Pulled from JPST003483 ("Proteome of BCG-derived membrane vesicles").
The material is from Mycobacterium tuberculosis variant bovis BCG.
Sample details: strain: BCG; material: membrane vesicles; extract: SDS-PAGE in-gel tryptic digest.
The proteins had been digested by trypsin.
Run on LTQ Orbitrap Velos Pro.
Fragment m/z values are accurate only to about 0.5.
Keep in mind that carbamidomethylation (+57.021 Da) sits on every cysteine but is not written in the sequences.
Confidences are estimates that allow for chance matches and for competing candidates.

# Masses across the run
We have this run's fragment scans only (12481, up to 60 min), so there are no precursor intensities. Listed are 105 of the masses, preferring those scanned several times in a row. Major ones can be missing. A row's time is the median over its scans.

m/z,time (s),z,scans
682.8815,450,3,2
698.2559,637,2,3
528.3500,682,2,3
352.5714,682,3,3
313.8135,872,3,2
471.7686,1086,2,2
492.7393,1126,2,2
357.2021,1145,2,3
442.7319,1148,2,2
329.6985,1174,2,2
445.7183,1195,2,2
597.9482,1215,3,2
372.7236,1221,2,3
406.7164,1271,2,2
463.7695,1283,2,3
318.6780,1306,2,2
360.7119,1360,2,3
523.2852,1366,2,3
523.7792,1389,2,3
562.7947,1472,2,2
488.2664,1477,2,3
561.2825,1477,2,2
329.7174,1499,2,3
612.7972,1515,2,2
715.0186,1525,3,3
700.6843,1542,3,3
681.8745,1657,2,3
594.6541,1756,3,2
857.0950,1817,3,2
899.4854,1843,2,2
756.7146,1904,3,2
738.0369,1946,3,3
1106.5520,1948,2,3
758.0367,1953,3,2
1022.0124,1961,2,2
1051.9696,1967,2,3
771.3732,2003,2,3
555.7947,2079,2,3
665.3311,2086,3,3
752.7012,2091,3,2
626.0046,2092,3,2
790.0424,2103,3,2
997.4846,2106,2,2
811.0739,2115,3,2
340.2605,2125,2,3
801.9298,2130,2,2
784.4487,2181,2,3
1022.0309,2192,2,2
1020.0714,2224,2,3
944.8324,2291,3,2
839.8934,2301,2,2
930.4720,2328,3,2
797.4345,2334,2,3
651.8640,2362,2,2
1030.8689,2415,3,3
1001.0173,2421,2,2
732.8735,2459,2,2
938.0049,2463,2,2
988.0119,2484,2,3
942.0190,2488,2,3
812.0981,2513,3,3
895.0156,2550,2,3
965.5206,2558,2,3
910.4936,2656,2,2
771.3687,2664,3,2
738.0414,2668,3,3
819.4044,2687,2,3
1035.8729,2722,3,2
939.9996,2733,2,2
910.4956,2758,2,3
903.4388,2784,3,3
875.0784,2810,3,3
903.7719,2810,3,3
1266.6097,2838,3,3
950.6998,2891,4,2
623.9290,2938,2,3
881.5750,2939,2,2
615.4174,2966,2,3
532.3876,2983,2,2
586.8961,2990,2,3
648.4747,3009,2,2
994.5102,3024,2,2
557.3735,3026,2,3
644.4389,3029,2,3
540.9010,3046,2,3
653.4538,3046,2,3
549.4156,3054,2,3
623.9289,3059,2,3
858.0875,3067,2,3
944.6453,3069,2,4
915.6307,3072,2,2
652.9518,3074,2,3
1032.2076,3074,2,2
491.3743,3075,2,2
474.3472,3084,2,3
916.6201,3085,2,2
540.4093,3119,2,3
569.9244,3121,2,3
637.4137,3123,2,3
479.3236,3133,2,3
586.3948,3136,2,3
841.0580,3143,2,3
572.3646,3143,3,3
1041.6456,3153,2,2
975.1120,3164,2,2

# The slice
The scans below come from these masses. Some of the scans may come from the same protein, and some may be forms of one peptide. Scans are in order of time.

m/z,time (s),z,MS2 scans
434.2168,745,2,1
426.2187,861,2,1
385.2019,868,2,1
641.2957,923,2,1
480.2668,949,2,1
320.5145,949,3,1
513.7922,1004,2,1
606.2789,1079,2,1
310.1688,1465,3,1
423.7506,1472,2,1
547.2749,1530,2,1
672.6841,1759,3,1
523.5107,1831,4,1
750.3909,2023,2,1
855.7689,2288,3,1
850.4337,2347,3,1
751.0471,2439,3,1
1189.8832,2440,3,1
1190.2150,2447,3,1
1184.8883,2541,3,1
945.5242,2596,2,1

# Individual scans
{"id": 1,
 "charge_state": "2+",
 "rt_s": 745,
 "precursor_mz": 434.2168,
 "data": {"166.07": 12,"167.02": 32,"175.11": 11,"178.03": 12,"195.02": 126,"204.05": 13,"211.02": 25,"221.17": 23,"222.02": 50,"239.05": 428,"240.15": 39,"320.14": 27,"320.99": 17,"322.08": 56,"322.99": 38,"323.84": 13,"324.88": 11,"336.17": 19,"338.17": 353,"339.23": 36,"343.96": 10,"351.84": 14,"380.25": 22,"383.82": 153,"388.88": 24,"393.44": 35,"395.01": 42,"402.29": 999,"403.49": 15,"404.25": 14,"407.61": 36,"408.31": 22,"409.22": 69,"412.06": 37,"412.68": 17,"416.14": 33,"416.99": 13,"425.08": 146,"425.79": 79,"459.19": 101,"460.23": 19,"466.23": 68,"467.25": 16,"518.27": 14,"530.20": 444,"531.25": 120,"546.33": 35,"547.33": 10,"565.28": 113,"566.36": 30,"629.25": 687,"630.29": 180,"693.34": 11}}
Peaks accounted for: 322.08 (y2), 459.19 (y3), 530.20 (y4), 629.25 (y5), 383.82 (y6 2+), 239.05 (b2), 338.17 (b3), 409.22 (b4), 546.33 (b5), 221.17 (b2-H2O), 320.14 (b3-H2O), 211.02 (a2), 425.08 (prec-H2O 2+), 460.23 (y3 iso1), 531.25 (y4 iso1), 547.33 (b5 iso1), 630.29 (y5 iso1)
Possible peptides:
  THVAHM[Oxidation]R (secure, 99%)

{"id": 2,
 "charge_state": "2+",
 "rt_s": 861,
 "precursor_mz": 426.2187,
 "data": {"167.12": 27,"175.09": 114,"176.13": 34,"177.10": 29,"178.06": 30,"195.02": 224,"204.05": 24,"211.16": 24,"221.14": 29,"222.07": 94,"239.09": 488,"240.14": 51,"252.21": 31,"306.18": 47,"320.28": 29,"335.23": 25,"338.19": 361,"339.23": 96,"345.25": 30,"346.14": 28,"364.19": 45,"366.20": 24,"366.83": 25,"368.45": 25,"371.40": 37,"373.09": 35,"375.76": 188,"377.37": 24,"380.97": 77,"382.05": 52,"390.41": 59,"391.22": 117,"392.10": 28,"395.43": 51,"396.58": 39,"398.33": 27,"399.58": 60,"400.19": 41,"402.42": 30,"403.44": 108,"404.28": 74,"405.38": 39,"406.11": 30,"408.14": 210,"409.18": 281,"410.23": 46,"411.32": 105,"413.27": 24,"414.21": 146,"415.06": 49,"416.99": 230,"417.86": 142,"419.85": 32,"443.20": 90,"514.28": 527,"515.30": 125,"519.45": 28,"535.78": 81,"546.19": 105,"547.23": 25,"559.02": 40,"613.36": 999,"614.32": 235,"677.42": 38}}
Against scan 1, the neutral mass is about 16.00 Da lighter. Recurring here: scan 1's b2, b3, b4 and b5. Shifted by that mass, divided by the ion's charge: scan 1's y2 to 306.18, y3 to 443.20, y4 to 514.28, y5 to 613.36, y6 2+ to 375.76.
Peaks accounted for: 175.09 (y1), 306.18 (y2), 443.20 (y3), 514.28 (y4), 613.36 (y5), 375.76 (y6 2+), 239.09 (b2), 338.19 (b3), 409.18 (b4), 546.19 (b5), 677.42 (b6), 221.14 (b2-H2O), 391.22 (b4-H2O), 211.16 (a2), 392.10 (b4-H2O iso1), 410.23 (b4 iso1), 515.30 (y4 iso1), 547.23 (b5 iso1), 614.32 (y5 iso1)
Possible peptides:
  THVAHMR (secure, 99%)

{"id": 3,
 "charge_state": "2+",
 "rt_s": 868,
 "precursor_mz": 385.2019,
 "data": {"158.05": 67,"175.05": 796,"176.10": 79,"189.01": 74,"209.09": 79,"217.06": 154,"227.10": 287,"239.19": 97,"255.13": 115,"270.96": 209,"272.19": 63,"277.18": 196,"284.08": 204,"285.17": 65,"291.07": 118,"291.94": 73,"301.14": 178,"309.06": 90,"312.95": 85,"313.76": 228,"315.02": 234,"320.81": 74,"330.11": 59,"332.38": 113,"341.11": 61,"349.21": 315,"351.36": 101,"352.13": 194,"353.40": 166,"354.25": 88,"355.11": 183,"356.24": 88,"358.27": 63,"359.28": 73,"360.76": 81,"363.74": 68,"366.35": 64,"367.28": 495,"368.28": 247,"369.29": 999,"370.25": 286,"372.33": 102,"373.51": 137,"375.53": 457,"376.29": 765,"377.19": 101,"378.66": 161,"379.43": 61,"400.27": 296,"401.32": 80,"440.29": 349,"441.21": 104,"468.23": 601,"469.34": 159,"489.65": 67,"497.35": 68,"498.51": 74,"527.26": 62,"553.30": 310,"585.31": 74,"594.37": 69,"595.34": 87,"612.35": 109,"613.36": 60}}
Peaks accounted for: -
Possible peptides: unknown

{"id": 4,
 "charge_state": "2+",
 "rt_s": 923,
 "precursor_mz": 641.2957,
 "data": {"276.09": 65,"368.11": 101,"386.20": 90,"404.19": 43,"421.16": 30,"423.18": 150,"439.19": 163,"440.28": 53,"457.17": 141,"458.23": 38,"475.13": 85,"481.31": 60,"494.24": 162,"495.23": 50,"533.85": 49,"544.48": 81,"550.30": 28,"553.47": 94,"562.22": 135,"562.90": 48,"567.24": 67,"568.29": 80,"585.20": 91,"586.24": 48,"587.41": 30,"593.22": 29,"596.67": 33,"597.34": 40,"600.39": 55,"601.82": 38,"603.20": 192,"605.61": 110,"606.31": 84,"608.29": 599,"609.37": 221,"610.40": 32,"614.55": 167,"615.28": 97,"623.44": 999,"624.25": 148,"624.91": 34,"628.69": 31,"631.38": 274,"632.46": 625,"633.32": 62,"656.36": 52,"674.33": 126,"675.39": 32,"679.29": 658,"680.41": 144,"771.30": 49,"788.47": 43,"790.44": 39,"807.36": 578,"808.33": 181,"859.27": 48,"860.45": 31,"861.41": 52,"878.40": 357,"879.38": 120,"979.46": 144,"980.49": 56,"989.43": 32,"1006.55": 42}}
Peaks accounted for: 276.09 (y2), 423.18 (y3), 494.24 (y4), 608.29 (y5), 679.29 (y6), 807.36 (y7), 878.40 (y8), 979.46 (y9), 533.85 (y10 2+), 562.22 (y11 2+), 404.19 (b5), 475.13 (b6), 603.20 (b7), 674.33 (b8), 788.47 (b9), 859.27 (b10), 1006.55 (b11), 790.44 (y7-NH3), 861.41 (y8-NH3), 386.20 (b5-H2O), 457.17 (b6-H2O), 585.20 (b7-H2O), 656.36 (b8-H2O), 771.30 (b9-NH3), 989.43 (b11-NH3), 632.46 (prec-H2O 2+), 458.23 (b6-H2O iso1), 495.23 (y4 iso1), 609.37 (y5 iso1), 675.39 (b8 iso1), 680.41 (y6 iso1), 808.33 (y7 iso1), 879.38 (y8 iso1), 980.49 (y9 iso1)
Possible peptides:
  ASGSTAQANAM[Oxidation]TR (secure, 99%)

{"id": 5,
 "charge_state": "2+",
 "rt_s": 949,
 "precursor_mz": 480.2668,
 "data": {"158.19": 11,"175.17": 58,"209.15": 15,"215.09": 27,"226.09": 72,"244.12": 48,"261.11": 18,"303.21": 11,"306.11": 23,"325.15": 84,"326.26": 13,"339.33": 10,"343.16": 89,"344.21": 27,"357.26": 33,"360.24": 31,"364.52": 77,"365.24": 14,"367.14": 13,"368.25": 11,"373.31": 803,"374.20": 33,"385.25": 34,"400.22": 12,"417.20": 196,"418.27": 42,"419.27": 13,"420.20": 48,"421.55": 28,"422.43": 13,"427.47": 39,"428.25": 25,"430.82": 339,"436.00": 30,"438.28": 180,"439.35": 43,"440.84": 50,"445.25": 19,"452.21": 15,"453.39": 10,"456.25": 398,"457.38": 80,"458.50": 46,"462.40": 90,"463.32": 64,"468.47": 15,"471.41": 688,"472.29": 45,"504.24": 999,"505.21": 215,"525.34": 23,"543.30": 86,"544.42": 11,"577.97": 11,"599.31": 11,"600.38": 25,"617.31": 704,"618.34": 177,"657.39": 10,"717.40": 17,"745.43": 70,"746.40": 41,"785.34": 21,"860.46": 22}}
Peaks accounted for: 175.17 (y1), 360.24 (y3), 417.20 (y4), 504.24 (y5), 617.31 (y6), 745.43 (y7), 373.31 (y7 2+), 860.46 (y8), 430.82 (y8 2+), 215.09 (b2), 343.16 (b3), 456.25 (b4), 543.30 (b5), 657.39 (b7), 785.34 (b8), 325.15 (b3-H2O), 438.28 (b4-H2O), 525.34 (b5-H2O), 471.41 (prec-H2O 2+), 418.27 (y4 iso1), 457.38 (b4 iso1), 505.21 (y5 iso1), 544.42 (b5 iso1), 618.34 (y6 iso1), 746.40 (y7 iso1)
Possible peptides:
  VDKLSGGQR (secure, 99%)

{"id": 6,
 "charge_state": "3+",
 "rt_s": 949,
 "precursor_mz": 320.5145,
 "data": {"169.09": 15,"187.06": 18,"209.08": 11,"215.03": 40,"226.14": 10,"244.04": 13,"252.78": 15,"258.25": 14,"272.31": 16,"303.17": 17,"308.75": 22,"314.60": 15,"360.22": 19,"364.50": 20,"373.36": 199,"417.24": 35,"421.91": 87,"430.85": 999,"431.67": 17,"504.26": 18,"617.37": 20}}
Same neutral mass as scan 5, at another charge and at about the same time. Shared peaks include that scan's b2, y4, y5, y6, y7 2+ and y8 2+.
Peaks accounted for: 417.24 (y4), 504.26 (y5), 617.37 (y6), 373.36 (y7 2+), 430.85 (y8 2+), 215.03 (b2), 421.91 (y8-H2O 2+)
Possible peptides:
  VDKLSGGQR (secure, 99%)

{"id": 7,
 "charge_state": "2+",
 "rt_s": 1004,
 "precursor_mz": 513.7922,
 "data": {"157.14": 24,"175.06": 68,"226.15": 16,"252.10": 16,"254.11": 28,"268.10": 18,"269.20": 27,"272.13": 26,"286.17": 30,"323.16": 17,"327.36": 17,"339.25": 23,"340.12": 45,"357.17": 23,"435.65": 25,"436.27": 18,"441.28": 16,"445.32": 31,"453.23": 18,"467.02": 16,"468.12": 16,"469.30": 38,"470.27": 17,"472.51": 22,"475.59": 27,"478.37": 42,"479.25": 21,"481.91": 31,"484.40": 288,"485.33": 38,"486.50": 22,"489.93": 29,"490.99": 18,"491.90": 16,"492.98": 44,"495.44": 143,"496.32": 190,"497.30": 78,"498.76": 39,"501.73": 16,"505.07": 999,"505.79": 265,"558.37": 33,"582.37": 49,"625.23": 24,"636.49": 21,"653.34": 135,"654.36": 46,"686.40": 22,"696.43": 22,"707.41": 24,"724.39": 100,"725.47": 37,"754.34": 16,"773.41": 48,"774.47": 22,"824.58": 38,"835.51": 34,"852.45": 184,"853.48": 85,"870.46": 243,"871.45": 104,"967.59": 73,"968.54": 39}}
Peaks accounted for: 175.06 (y1), 445.32 (y4), 558.37 (y5), 686.40 (y6), 773.41 (y7), 870.46 (y8), 254.11 (b2), 469.30 (b4), 582.37 (b5), 653.34 (b6), 724.39 (b7), 852.45 (b8), 157.14 (y1-H2O), 286.17 (y2-NH3), 357.17 (y3-NH3), 323.16 (b3-H2O), 707.41 (b7-NH3), 835.51 (b8-NH3), 226.15 (a2), 696.43 (a7), 505.07 (prec-H2O 2+), 654.36 (b6 iso1), 725.47 (b7 iso1), 774.47 (y7 iso1), 871.45 (y8 iso1)
Possible peptides:
  RPSQLAAQR (secure, 99%)

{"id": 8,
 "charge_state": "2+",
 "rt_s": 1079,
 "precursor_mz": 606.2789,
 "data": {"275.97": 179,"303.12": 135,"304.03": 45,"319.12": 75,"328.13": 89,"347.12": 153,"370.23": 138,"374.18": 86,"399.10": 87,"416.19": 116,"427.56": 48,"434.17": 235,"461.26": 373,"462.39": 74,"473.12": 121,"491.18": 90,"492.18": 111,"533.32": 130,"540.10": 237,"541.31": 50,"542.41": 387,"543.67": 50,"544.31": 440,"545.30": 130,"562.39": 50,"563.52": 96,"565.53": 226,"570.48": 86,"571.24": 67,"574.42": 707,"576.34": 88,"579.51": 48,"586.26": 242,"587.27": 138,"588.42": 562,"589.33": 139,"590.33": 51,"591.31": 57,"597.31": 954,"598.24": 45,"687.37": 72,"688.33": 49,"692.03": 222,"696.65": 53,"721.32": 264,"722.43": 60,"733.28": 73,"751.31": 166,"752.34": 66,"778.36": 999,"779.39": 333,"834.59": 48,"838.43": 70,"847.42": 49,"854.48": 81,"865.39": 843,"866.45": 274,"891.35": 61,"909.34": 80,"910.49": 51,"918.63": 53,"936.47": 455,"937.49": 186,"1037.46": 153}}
Peaks accounted for: 303.12 (y2), 374.18 (y3), 461.26 (y4), 721.32 (y6), 778.36 (y7), 865.39 (y8), 936.47 (y9), 542.41 (y10 2+), 275.97 (b3), 347.12 (b4), 434.17 (b5), 491.18 (b6), 751.31 (b8), 838.43 (b9), 909.34 (b10), 1037.46 (b11), 591.31 (y5-NH3), 847.42 (y8-H2O), 416.19 (b5-H2O), 473.12 (b6-H2O), 586.26 (b7-H2O), 733.28 (b8-H2O), 891.35 (b10-H2O), 319.12 (a4), 597.31 (prec-H2O 2+), 462.39 (y4 iso1), 722.43 (y6 iso1), 752.34 (b8 iso1), 779.39 (y7 iso1), 866.45 (y8 iso1), 910.49 (b10 iso1), 937.49 (y9 iso1)
Possible peptides:
  AGM[Oxidation]ASGIM[Oxidation]SAQR (secure, 99%)

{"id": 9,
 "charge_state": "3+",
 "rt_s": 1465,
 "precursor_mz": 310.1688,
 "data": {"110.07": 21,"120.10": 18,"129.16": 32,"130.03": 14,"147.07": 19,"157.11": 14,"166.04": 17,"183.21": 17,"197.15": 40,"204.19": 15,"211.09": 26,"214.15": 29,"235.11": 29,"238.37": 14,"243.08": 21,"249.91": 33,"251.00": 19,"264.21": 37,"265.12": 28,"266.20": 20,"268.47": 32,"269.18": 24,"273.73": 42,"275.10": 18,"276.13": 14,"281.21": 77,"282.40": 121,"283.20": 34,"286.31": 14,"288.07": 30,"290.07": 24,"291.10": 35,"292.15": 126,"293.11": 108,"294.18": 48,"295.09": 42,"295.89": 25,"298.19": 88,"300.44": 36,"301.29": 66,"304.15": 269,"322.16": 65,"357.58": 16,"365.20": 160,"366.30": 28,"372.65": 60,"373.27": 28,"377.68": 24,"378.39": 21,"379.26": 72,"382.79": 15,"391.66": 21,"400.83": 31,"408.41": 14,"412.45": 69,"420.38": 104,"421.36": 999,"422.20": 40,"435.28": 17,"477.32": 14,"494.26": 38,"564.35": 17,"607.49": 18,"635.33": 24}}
Peaks accounted for: 365.20 (y3), 494.26 (y4), 421.36 (y7 2+), 322.16 (b3), 282.40 (b5 2+), 635.33 (b6), 304.15 (y5 2+ or b3-H2O), 110.07 (immonium H), 366.30 (y3 iso1)
Possible peptides:
  SPHLEAFK (secure, 99%)

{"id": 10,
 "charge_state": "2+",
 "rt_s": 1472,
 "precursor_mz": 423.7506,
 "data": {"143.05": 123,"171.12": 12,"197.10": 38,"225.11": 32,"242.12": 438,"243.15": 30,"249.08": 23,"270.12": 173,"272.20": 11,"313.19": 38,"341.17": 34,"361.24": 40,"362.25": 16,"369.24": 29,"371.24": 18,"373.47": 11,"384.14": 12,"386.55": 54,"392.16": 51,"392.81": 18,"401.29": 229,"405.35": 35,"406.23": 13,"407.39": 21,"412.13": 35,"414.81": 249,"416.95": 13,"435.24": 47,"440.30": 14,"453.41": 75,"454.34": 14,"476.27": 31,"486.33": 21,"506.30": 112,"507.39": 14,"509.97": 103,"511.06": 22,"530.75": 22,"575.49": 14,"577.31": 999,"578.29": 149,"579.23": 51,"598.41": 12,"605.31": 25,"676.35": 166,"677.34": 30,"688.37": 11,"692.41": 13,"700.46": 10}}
Peaks accounted for: 435.24 (y3), 506.30 (y4), 605.31 (y5), 676.35 (y6), 242.12 (b3), 341.17 (b4), 412.13 (b5), 225.11 (b3-NH3), 143.05 (a2), 313.19 (a4), 414.81 (prec-H2O 2+), 507.39 (y4 iso1), 677.34 (y6 iso1)
Possible peptides:
  LGAVAYPR (probable, 90%)

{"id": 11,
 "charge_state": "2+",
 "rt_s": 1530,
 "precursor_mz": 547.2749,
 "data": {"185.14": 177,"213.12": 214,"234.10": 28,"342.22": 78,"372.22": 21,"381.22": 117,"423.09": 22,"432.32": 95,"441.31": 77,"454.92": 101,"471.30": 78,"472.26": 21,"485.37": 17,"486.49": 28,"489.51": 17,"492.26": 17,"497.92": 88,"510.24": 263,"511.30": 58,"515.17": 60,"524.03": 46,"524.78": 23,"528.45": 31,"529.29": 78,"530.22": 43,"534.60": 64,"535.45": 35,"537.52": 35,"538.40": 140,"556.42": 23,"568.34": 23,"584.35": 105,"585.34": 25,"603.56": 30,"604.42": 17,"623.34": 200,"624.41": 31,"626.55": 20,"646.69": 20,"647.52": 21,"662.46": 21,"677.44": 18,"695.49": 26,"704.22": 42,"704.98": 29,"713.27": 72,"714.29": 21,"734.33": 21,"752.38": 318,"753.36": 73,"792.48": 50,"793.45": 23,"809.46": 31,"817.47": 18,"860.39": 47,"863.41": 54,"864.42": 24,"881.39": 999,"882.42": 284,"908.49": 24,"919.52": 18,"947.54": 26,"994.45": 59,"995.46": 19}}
Peaks accounted for: 234.10 (y2), 381.22 (y3), 510.24 (y4), 623.34 (y5), 752.38 (y6), 881.39 (y7), 441.31 (y7 2+), 994.45 (y8), 497.92 (y8 2+), 213.12 (b2), 342.22 (b3), 471.30 (b4), 584.35 (b5), 860.39 (b7), 947.54 (b8), 492.26 (y4-H2O), 734.33 (y6-H2O), 863.41 (y7-H2O), 432.32 (y7-H2O 2+), 185.14 (a2), 538.40 (prec-H2O 2+), 472.26 (b4 iso1), 511.30 (y4 iso1), 585.34 (b5 iso1), 624.41 (y5 iso1), 753.36 (y6 iso1), 882.42 (y7 iso1), 995.46 (y8 iso1)
Possible peptides:
  VLEELEM[Oxidation]SK (secure, 99%)

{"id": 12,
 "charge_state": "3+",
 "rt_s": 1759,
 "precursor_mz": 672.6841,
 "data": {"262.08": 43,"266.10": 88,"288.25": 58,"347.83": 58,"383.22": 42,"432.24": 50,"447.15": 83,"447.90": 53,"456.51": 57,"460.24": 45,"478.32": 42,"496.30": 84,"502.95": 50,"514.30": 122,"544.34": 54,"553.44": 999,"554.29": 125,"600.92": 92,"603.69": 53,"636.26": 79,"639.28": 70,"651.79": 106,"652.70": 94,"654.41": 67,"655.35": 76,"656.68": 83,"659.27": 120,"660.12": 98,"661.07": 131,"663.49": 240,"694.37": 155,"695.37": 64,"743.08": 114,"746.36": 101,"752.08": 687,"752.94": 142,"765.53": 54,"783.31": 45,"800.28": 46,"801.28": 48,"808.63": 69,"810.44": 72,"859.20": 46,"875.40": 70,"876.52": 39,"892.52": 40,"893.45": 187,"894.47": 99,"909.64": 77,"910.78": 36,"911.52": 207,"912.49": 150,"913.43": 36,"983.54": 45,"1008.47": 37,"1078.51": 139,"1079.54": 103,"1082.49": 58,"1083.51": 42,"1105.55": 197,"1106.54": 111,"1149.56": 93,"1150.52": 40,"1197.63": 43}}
Peaks accounted for: 694.37 (y5), 347.83 (y5 2+), 765.53 (y6), 893.45 (y8), 1105.55 (y10), 553.44 (y10 2+), 752.08 (y14 2+), 808.63 (y15 2+), 909.64 (y17 2+), 514.30 (b5), 810.44 (b8), 911.52 (b9), 743.08 (y14-H2O 2+), 447.15 (y8 2+ or b9-H2O 2+), 695.37 (y5 iso1), 894.47 (y8 iso1), 912.49 (b9 iso1), 1106.54 (y10 iso1)
Possible peptides:
  TPTTLPQATPN[Deamidated]GAAPWHVR (secure, 98%)

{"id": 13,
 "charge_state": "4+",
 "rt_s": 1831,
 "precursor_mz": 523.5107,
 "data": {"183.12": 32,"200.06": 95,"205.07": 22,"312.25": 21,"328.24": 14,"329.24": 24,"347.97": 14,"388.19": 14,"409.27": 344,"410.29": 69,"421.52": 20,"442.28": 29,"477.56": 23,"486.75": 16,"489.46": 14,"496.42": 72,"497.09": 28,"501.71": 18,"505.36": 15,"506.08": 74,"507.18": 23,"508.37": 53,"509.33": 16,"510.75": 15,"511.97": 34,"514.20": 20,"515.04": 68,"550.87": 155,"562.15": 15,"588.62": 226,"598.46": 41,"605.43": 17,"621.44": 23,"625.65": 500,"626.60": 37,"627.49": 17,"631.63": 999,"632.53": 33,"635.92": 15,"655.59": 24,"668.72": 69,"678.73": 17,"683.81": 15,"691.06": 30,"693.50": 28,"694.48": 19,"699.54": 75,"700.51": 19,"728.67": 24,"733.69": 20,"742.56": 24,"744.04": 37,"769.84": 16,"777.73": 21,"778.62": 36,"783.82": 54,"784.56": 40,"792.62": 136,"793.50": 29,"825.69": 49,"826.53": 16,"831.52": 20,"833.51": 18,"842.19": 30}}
Peaks accounted for: 312.25 (y2), 409.27 (y3), 508.37 (y4), 598.46 (y10 2+), 744.04 (y13 2+), 550.87 (y14 3+), 588.62 (y15 3+), 631.63 (y16 3+), 200.06 (b2), 329.24 (b3), 442.28 (b4), 625.65 (b12 2+), 699.54 (b13 2+), 792.62 (b14 2+), 183.12 (b2-NH3), 410.29 (y3 iso1), 509.33 (y4 iso1)
Possible peptides:
  AQELYGPHPAGEFWVPHR (secure, 99%)

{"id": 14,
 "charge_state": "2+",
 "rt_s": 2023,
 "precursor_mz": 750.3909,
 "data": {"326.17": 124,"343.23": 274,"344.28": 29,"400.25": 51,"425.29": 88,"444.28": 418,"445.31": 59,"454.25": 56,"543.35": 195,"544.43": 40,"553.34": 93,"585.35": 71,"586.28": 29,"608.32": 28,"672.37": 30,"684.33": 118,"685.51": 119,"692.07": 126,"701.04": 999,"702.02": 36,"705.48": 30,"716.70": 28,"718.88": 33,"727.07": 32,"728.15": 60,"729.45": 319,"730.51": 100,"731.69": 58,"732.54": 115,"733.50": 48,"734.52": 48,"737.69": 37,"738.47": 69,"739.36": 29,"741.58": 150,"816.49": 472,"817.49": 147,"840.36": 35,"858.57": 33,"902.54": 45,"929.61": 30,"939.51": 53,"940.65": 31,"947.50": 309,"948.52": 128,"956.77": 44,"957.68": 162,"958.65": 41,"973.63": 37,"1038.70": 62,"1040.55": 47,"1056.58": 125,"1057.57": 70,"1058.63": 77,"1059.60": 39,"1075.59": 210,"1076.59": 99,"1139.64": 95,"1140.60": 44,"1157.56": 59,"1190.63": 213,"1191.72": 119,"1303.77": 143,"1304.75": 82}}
Peaks accounted for: 343.23 (y3), 444.28 (y4), 543.35 (y5), 729.45 (y6), 816.49 (y7), 947.50 (y8), 1075.59 (y9), 1190.63 (y10), 1303.77 (y11), 701.04 (y12 2+), 425.29 (b4), 553.34 (b5), 684.33 (b6), 1056.58 (b9), 1157.56 (b10), 326.17 (y3-NH3), 1058.63 (y9-NH3), 692.07 (y12-H2O 2+), 939.51 (b8-H2O), 1139.64 (b10-H2O), 741.58 (prec-H2O 2+), 445.31 (y4 iso1), 544.43 (y5 iso1), 730.51 (y6 iso1), 817.49 (y7 iso1), 940.65 (b8-H2O iso1), 948.52 (y8 iso1), 1059.60 (y9-NH3 iso1), 1076.59 (y9 iso1), 1191.72 (y10 iso1), 1304.75 (y11 iso1)
Possible peptides:
  VPLDQMSWVTPAR (secure, 99%)

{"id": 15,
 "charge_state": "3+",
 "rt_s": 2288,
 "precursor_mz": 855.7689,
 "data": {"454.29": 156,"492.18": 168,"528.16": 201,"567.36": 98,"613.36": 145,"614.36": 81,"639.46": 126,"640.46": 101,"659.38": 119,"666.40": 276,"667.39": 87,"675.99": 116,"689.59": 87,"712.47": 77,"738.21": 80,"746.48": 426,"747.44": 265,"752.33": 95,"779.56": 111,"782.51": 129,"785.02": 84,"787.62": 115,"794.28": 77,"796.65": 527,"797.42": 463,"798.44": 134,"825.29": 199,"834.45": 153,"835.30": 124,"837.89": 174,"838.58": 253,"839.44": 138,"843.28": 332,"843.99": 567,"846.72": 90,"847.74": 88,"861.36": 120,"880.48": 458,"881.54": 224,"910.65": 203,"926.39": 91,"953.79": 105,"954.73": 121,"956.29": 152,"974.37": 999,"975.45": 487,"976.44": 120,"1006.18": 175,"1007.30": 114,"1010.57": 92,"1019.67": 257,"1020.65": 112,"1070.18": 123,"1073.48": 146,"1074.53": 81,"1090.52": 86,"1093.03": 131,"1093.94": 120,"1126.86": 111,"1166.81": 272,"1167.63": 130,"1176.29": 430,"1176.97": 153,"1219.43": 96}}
Peaks accounted for: 528.16 (y4), 659.38 (y5), 746.48 (y6), 861.36 (y7), 974.37 (y8), 1073.48 (y9), 843.28 (y15 2+), 1006.18 (y18 2+), 1070.18 (y19 2+), 1126.86 (y20 2+), 1176.29 (y21 2+), 880.48 (b8), 1090.52 (b10), 689.59 (b13 2+), 796.65 (b15 2+), 910.65 (b17 2+), 1019.67 (b19 2+), 1093.03 (b20 2+), 1166.81 (b21 2+), 747.44 (y6 iso1), 881.54 (b8 iso1), 975.45 (y8 iso1), 1074.53 (y9 iso1)
Possible peptides:
  TIVLKPEVPLDDGDVIDSMFM[Oxidation]SK (secure, 98%)

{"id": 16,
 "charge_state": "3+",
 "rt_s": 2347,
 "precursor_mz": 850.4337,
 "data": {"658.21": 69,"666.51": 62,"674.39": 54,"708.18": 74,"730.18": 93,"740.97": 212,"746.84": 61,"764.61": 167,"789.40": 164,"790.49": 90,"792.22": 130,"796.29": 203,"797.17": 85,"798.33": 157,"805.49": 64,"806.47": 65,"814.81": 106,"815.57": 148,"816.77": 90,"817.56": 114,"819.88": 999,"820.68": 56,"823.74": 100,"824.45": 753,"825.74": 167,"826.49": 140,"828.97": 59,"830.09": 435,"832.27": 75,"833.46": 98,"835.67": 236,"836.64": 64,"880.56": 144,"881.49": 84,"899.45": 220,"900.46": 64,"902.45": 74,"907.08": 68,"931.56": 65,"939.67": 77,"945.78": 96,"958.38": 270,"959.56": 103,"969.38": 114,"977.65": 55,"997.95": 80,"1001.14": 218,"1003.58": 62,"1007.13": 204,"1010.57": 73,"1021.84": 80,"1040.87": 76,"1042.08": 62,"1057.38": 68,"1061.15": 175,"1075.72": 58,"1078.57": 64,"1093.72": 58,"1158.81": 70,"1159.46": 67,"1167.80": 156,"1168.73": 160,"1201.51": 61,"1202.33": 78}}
Against scan 15, the neutral mass is about 16.01 Da lighter. Shared peaks include that scan's b8 and b15 2+. Moved by the same mass, divided by the ion's charge: scan 15's y8 to 958.38, y9 to 1057.38, y15 2+ to 835.67, y18 2+ to 997.95.
Peaks accounted for: 958.38 (y8), 1057.38 (y9), 835.67 (y15 2+), 997.95 (y18 2+), 880.56 (b8), 977.65 (b9), 796.29 (b15 2+), 1202.33 (b22 2+), 730.18 (y6 or y13 2+), 881.49 (b8 iso1)
Possible peptides:
  TIVLKPEVPLDDGDVIDSMFMSK (probable, 90%)

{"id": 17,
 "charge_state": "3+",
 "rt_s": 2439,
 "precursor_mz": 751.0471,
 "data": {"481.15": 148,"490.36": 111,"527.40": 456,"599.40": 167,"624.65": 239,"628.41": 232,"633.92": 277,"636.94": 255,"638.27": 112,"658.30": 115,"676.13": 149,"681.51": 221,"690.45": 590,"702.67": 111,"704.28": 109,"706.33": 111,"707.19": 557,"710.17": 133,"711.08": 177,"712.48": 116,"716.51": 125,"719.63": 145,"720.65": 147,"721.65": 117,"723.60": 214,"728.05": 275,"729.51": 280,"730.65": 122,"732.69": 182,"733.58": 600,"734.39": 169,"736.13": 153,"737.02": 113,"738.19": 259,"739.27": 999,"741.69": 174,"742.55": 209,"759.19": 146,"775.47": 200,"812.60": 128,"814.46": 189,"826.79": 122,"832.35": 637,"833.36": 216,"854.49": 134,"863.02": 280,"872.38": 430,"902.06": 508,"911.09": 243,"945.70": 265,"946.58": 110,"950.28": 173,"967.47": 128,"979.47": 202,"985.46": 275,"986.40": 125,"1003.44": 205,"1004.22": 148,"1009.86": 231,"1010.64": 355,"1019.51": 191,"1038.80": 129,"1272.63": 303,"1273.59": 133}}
Peaks accounted for: 527.40 (y5), 628.41 (y6), 775.47 (y7), 832.35 (y8), 979.47 (y9), 490.36 (y9 2+), 633.92 (y12 2+), 690.45 (y13 2+), 911.09 (y17 2+), 872.38 (b8), 985.46 (b9), 1272.63 (b12), 636.94 (b12 2+), 739.27 (b14 2+), 812.60 (b15 2+), 1003.44 (b19 2+), 814.46 (y8-H2O), 967.47 (b9-H2O), 833.36 (y8 iso1), 986.40 (b9 iso1), 1273.59 (b12 iso1)
Possible peptides:
  LTESPACLITDAFGM[Oxidation]TPALAR (secure, 99%)

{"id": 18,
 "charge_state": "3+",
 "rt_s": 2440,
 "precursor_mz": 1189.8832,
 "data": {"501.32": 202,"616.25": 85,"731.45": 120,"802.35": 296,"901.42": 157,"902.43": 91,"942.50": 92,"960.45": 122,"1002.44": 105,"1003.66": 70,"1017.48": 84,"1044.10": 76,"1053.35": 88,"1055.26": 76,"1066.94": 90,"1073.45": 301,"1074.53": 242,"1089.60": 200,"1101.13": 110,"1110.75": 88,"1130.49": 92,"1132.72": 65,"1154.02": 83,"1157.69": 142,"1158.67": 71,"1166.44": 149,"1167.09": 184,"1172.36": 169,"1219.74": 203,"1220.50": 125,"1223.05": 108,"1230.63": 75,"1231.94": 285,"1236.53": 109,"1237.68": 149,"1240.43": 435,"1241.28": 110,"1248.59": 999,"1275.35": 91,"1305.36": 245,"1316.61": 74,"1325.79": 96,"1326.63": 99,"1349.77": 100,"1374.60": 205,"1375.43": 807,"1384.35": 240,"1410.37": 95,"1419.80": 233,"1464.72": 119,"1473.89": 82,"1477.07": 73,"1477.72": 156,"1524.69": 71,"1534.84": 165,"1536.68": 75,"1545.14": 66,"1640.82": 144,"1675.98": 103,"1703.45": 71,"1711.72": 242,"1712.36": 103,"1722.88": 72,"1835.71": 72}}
Peaks accounted for: 501.32 (y5), 616.25 (y6), 802.35 (y8), 901.42 (y9), 1002.44 (y10), 1089.60 (y11), 1236.53 (y12), 1349.77 (y13), 1464.72 (y14), 1835.71 (y17), 1219.74 (y23 2+), 1545.14 (y30 2+), 960.45 (b9), 1073.45 (b10), 1130.49 (b11), 1326.63 (b13), 1166.44 (b22 2+), 1240.43 (b23 2+), 1477.07 (b28 2+), 1675.98 (b32 2+), 1711.72 (b33 2+), 942.50 (b9-H2O), 1101.13 (b21-H2O 2+), 1157.69 (b22-H2O 2+), 1374.60 (b26-H2O 2+), 731.45 (y7 or b7), 1410.37 (b27-H2O 2+ or y27-H2O 2+), 902.43 (y9 iso1), 1074.53 (b10 iso1)
Possible peptides:
  TAFCGPPTQIGPVM[Oxidation]GTTNWADIFSTVADDPDAAK (secure, 99%)

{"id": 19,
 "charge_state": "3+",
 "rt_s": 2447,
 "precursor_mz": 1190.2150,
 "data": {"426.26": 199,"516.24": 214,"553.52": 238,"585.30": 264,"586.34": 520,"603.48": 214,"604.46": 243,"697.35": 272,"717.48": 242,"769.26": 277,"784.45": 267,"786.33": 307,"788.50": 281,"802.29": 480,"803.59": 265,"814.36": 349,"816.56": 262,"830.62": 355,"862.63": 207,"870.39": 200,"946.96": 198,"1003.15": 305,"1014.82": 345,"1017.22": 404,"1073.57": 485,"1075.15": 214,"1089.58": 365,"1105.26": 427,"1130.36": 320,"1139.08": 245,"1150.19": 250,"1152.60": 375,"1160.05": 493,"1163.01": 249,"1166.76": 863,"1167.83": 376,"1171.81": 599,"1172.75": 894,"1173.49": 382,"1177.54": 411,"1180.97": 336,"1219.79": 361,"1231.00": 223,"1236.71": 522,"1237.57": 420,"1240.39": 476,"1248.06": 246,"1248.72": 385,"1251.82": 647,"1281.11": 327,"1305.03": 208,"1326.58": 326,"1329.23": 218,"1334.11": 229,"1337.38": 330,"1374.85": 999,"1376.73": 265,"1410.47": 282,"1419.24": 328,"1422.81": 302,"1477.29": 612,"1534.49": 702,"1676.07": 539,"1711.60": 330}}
Against scan 18, this peptide measures about 1.00 Da heavier. Recurring here: that scan's b10, b13, b28 2+, y8, y11 and y12.
Peaks accounted for: 802.29 (y8), 1089.58 (y11), 1236.71 (y12), 1171.81 (y22 2+), 1248.72 (y24 2+), 1305.03 (y25 2+), 1073.57 (b10), 1326.58 (b13), 816.56 (b16 2+), 1477.29 (b28 2+), 784.45 (y8-H2O), 1237.57 (y12 iso1)
Possible peptides:
  TAFCGPPTQIGPVM[Oxidation]GTTN[Deamidated]WADIFSTVADDPDAAK (uncertain, 55%)
  TAFCGPPTQIGPVM[Oxidation]GTTNWADIFSTVADDPDAAK picked at isotope +1 (outside chance, 15%)

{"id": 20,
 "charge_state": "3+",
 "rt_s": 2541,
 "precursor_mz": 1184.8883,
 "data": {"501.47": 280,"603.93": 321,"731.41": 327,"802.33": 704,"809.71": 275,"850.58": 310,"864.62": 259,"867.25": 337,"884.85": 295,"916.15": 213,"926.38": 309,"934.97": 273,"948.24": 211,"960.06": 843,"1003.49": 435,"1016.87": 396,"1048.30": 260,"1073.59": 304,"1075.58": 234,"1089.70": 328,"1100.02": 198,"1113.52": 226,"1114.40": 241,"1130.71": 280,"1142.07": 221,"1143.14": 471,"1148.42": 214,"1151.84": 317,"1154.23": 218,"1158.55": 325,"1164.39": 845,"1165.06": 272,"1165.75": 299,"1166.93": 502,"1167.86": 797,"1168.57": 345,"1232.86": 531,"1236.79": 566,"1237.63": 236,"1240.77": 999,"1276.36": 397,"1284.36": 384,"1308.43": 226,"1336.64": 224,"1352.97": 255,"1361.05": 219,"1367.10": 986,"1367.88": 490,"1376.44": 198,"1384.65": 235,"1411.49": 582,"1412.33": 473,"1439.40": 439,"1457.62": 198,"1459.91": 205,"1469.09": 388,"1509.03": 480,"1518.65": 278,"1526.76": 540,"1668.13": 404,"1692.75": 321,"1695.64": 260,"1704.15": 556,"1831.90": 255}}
Compared with scan 18, the neutral mass is about 14.98 Da lighter. The peaks in common include scan 18's b10, b11, y5, y8, y11 and y12. Moved by the same mass, divided by the ion's charge: that scan's b23 2+ to 1232.86, b28 2+ to 1469.09, b32 2+ to 1668.13, b33 2+ to 1704.15.
Peaks accounted for: 501.47 (y5), 802.33 (y8), 1089.70 (y11), 1236.79 (y12), 1048.30 (y20 2+), 1114.40 (y21 2+), 1240.77 (y24 2+), 1361.05 (y26 2+), 1509.03 (y29 2+), 1073.59 (b10), 1130.71 (b11), 1457.62 (b14), 1831.90 (b18), 916.15 (b18 2+), 1232.86 (b23 2+), 1276.36 (b24 2+), 1376.44 (b26 2+), 1469.09 (b28 2+), 1526.76 (b29 2+), 1668.13 (b32 2+), 1704.15 (b33 2+), 1518.65 (y15-NH3), 1113.52 (b11-NH3), 1367.10 (b26-H2O 2+), 731.41 (y7 or b7), 1411.49 (y27 2+ or b27 2+), 1237.63 (y12 iso1)
Possible peptides:
  TAFCGPPTQIGPVMGTTN[Deamidated]WADIFSTVADDPDAAK (favoured, 80%)

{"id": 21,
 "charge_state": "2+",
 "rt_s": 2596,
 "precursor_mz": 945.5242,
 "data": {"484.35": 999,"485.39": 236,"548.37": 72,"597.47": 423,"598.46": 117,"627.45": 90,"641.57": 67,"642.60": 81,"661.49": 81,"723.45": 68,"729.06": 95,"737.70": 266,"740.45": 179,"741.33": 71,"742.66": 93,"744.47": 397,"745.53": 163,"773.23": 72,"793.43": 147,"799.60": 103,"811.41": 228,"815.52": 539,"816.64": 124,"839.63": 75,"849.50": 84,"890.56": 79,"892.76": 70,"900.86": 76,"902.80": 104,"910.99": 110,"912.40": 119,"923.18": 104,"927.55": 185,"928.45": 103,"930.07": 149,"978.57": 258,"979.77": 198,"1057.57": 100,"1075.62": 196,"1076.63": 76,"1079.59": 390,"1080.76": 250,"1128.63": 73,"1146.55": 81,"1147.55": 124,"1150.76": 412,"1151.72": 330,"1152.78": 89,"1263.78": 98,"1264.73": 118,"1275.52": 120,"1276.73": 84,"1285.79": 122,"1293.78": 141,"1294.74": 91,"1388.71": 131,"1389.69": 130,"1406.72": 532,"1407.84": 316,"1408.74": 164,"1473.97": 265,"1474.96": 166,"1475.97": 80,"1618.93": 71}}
Peaks accounted for: 484.35 (y4), 597.47 (y5), 744.47 (y6), 815.52 (y7), 978.57 (y8), 1079.59 (y9), 1150.76 (y10), 1263.78 (y11), 1473.97 (y13), 737.70 (y13 2+), 773.23 (y14 2+), 627.45 (b6), 740.45 (b7), 811.41 (b8), 912.40 (b9), 1075.62 (b10), 1146.55 (b11), 1293.78 (b12), 1406.72 (b13), 723.45 (b7-NH3), 793.43 (b8-H2O), 1057.57 (b10-H2O), 1128.63 (b11-H2O), 1388.71 (b13-H2O), 485.39 (y4 iso1), 598.46 (y5 iso1), 741.33 (b7 iso1), 745.53 (y6 iso1), 816.64 (y7 iso1), 1076.63 (b10 iso1), 1080.76 (y9 iso1), 1151.72 (y10 iso1), 1294.74 (b12 iso1), 1389.69 (b13-H2O iso1), 1407.84 (b13 iso1), 1474.96 (y13 iso1)
Possible peptides:
  TDEAPLLATYAFLPIVR (secure, 99%)

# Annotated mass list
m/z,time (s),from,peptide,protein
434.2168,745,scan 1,THVAHM[Oxidation]R,icd-2
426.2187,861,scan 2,THVAHMR,icd-2
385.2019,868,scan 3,unlabelled,-
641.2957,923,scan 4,ASGSTAQANAM[Oxidation]TR,pstS3
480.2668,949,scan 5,VDKLSGGQR,Rv1747
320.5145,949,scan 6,VDKLSGGQR,Rv1747
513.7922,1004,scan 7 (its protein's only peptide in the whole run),RPSQLAAQR,cydD (rests on one peptide)
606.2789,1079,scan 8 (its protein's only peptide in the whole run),AGM[Oxidation]ASGIM[Oxidation]SAQR,stp (rests on one peptide)
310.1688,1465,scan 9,SPHLEAFK,htpG
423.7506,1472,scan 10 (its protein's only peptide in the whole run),LGAVAYPR,wecA (rests on one peptide)
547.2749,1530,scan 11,VLEELEM[Oxidation]SK,Rv1747
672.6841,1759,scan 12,TPTTLPQATPN[Deamidated]GAAPWHVR,Mce associated transmembrane protein (A0AB33SPK4)
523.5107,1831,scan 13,AQELYGPHPAGEFWVPHR,Acyltransferase (A0A655AFC1)
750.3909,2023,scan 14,VPLDQMSWVTPAR,Rv1747
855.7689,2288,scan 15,TIVLKPEVPLDDGDVIDSMFM[Oxidation]SK,icd-2
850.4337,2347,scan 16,TIVLKPEVPLDDGDVIDSMFMSK,icd-2
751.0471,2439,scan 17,LTESPACLITDAFGM[Oxidation]TPALAR,htpG
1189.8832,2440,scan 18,TAFCGPPTQIGPVM[Oxidation]GTTNWADIFSTVADDPDAAK,Rv1747
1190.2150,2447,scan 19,TAFCGPPTQIGPVM[Oxidation]GTTN[Deamidated]WADIFSTVADDPDAAK (uncertain),"Rv1747, if the peptide is right"
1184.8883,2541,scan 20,TAFCGPPTQIGPVMGTTN[Deamidated]WADIFSTVADDPDAAK (uncertain),"Rv1747, if the peptide is right"
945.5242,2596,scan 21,TDEAPLLATYAFLPIVR,icd-2

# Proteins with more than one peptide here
- Scans 1, 2, 15, 16 and 21: 3 peptides of Isocitrate dehydrogenase [NADP] 2 (icd-2, O53611). These scans cover residues 13-29, 173-179 and 209-231 of its 745 residues.
- Scans 5, 6, 11, 14 and 18: 4 peptides of ABC transporter ATP-binding/permease protein Rv1747 (Rv1747, O65934). These scans cover residues 437-445, 451-459, 531-564 and 792-804 of its 865 residues. Scans 19 and 20 may belong here too.
- Scans 9 and 17: 2 peptides of Chaperone protein HtpG (htpG, P9WMJ7). These scans cover residues 459-466 and 547-567 of its 647 residues.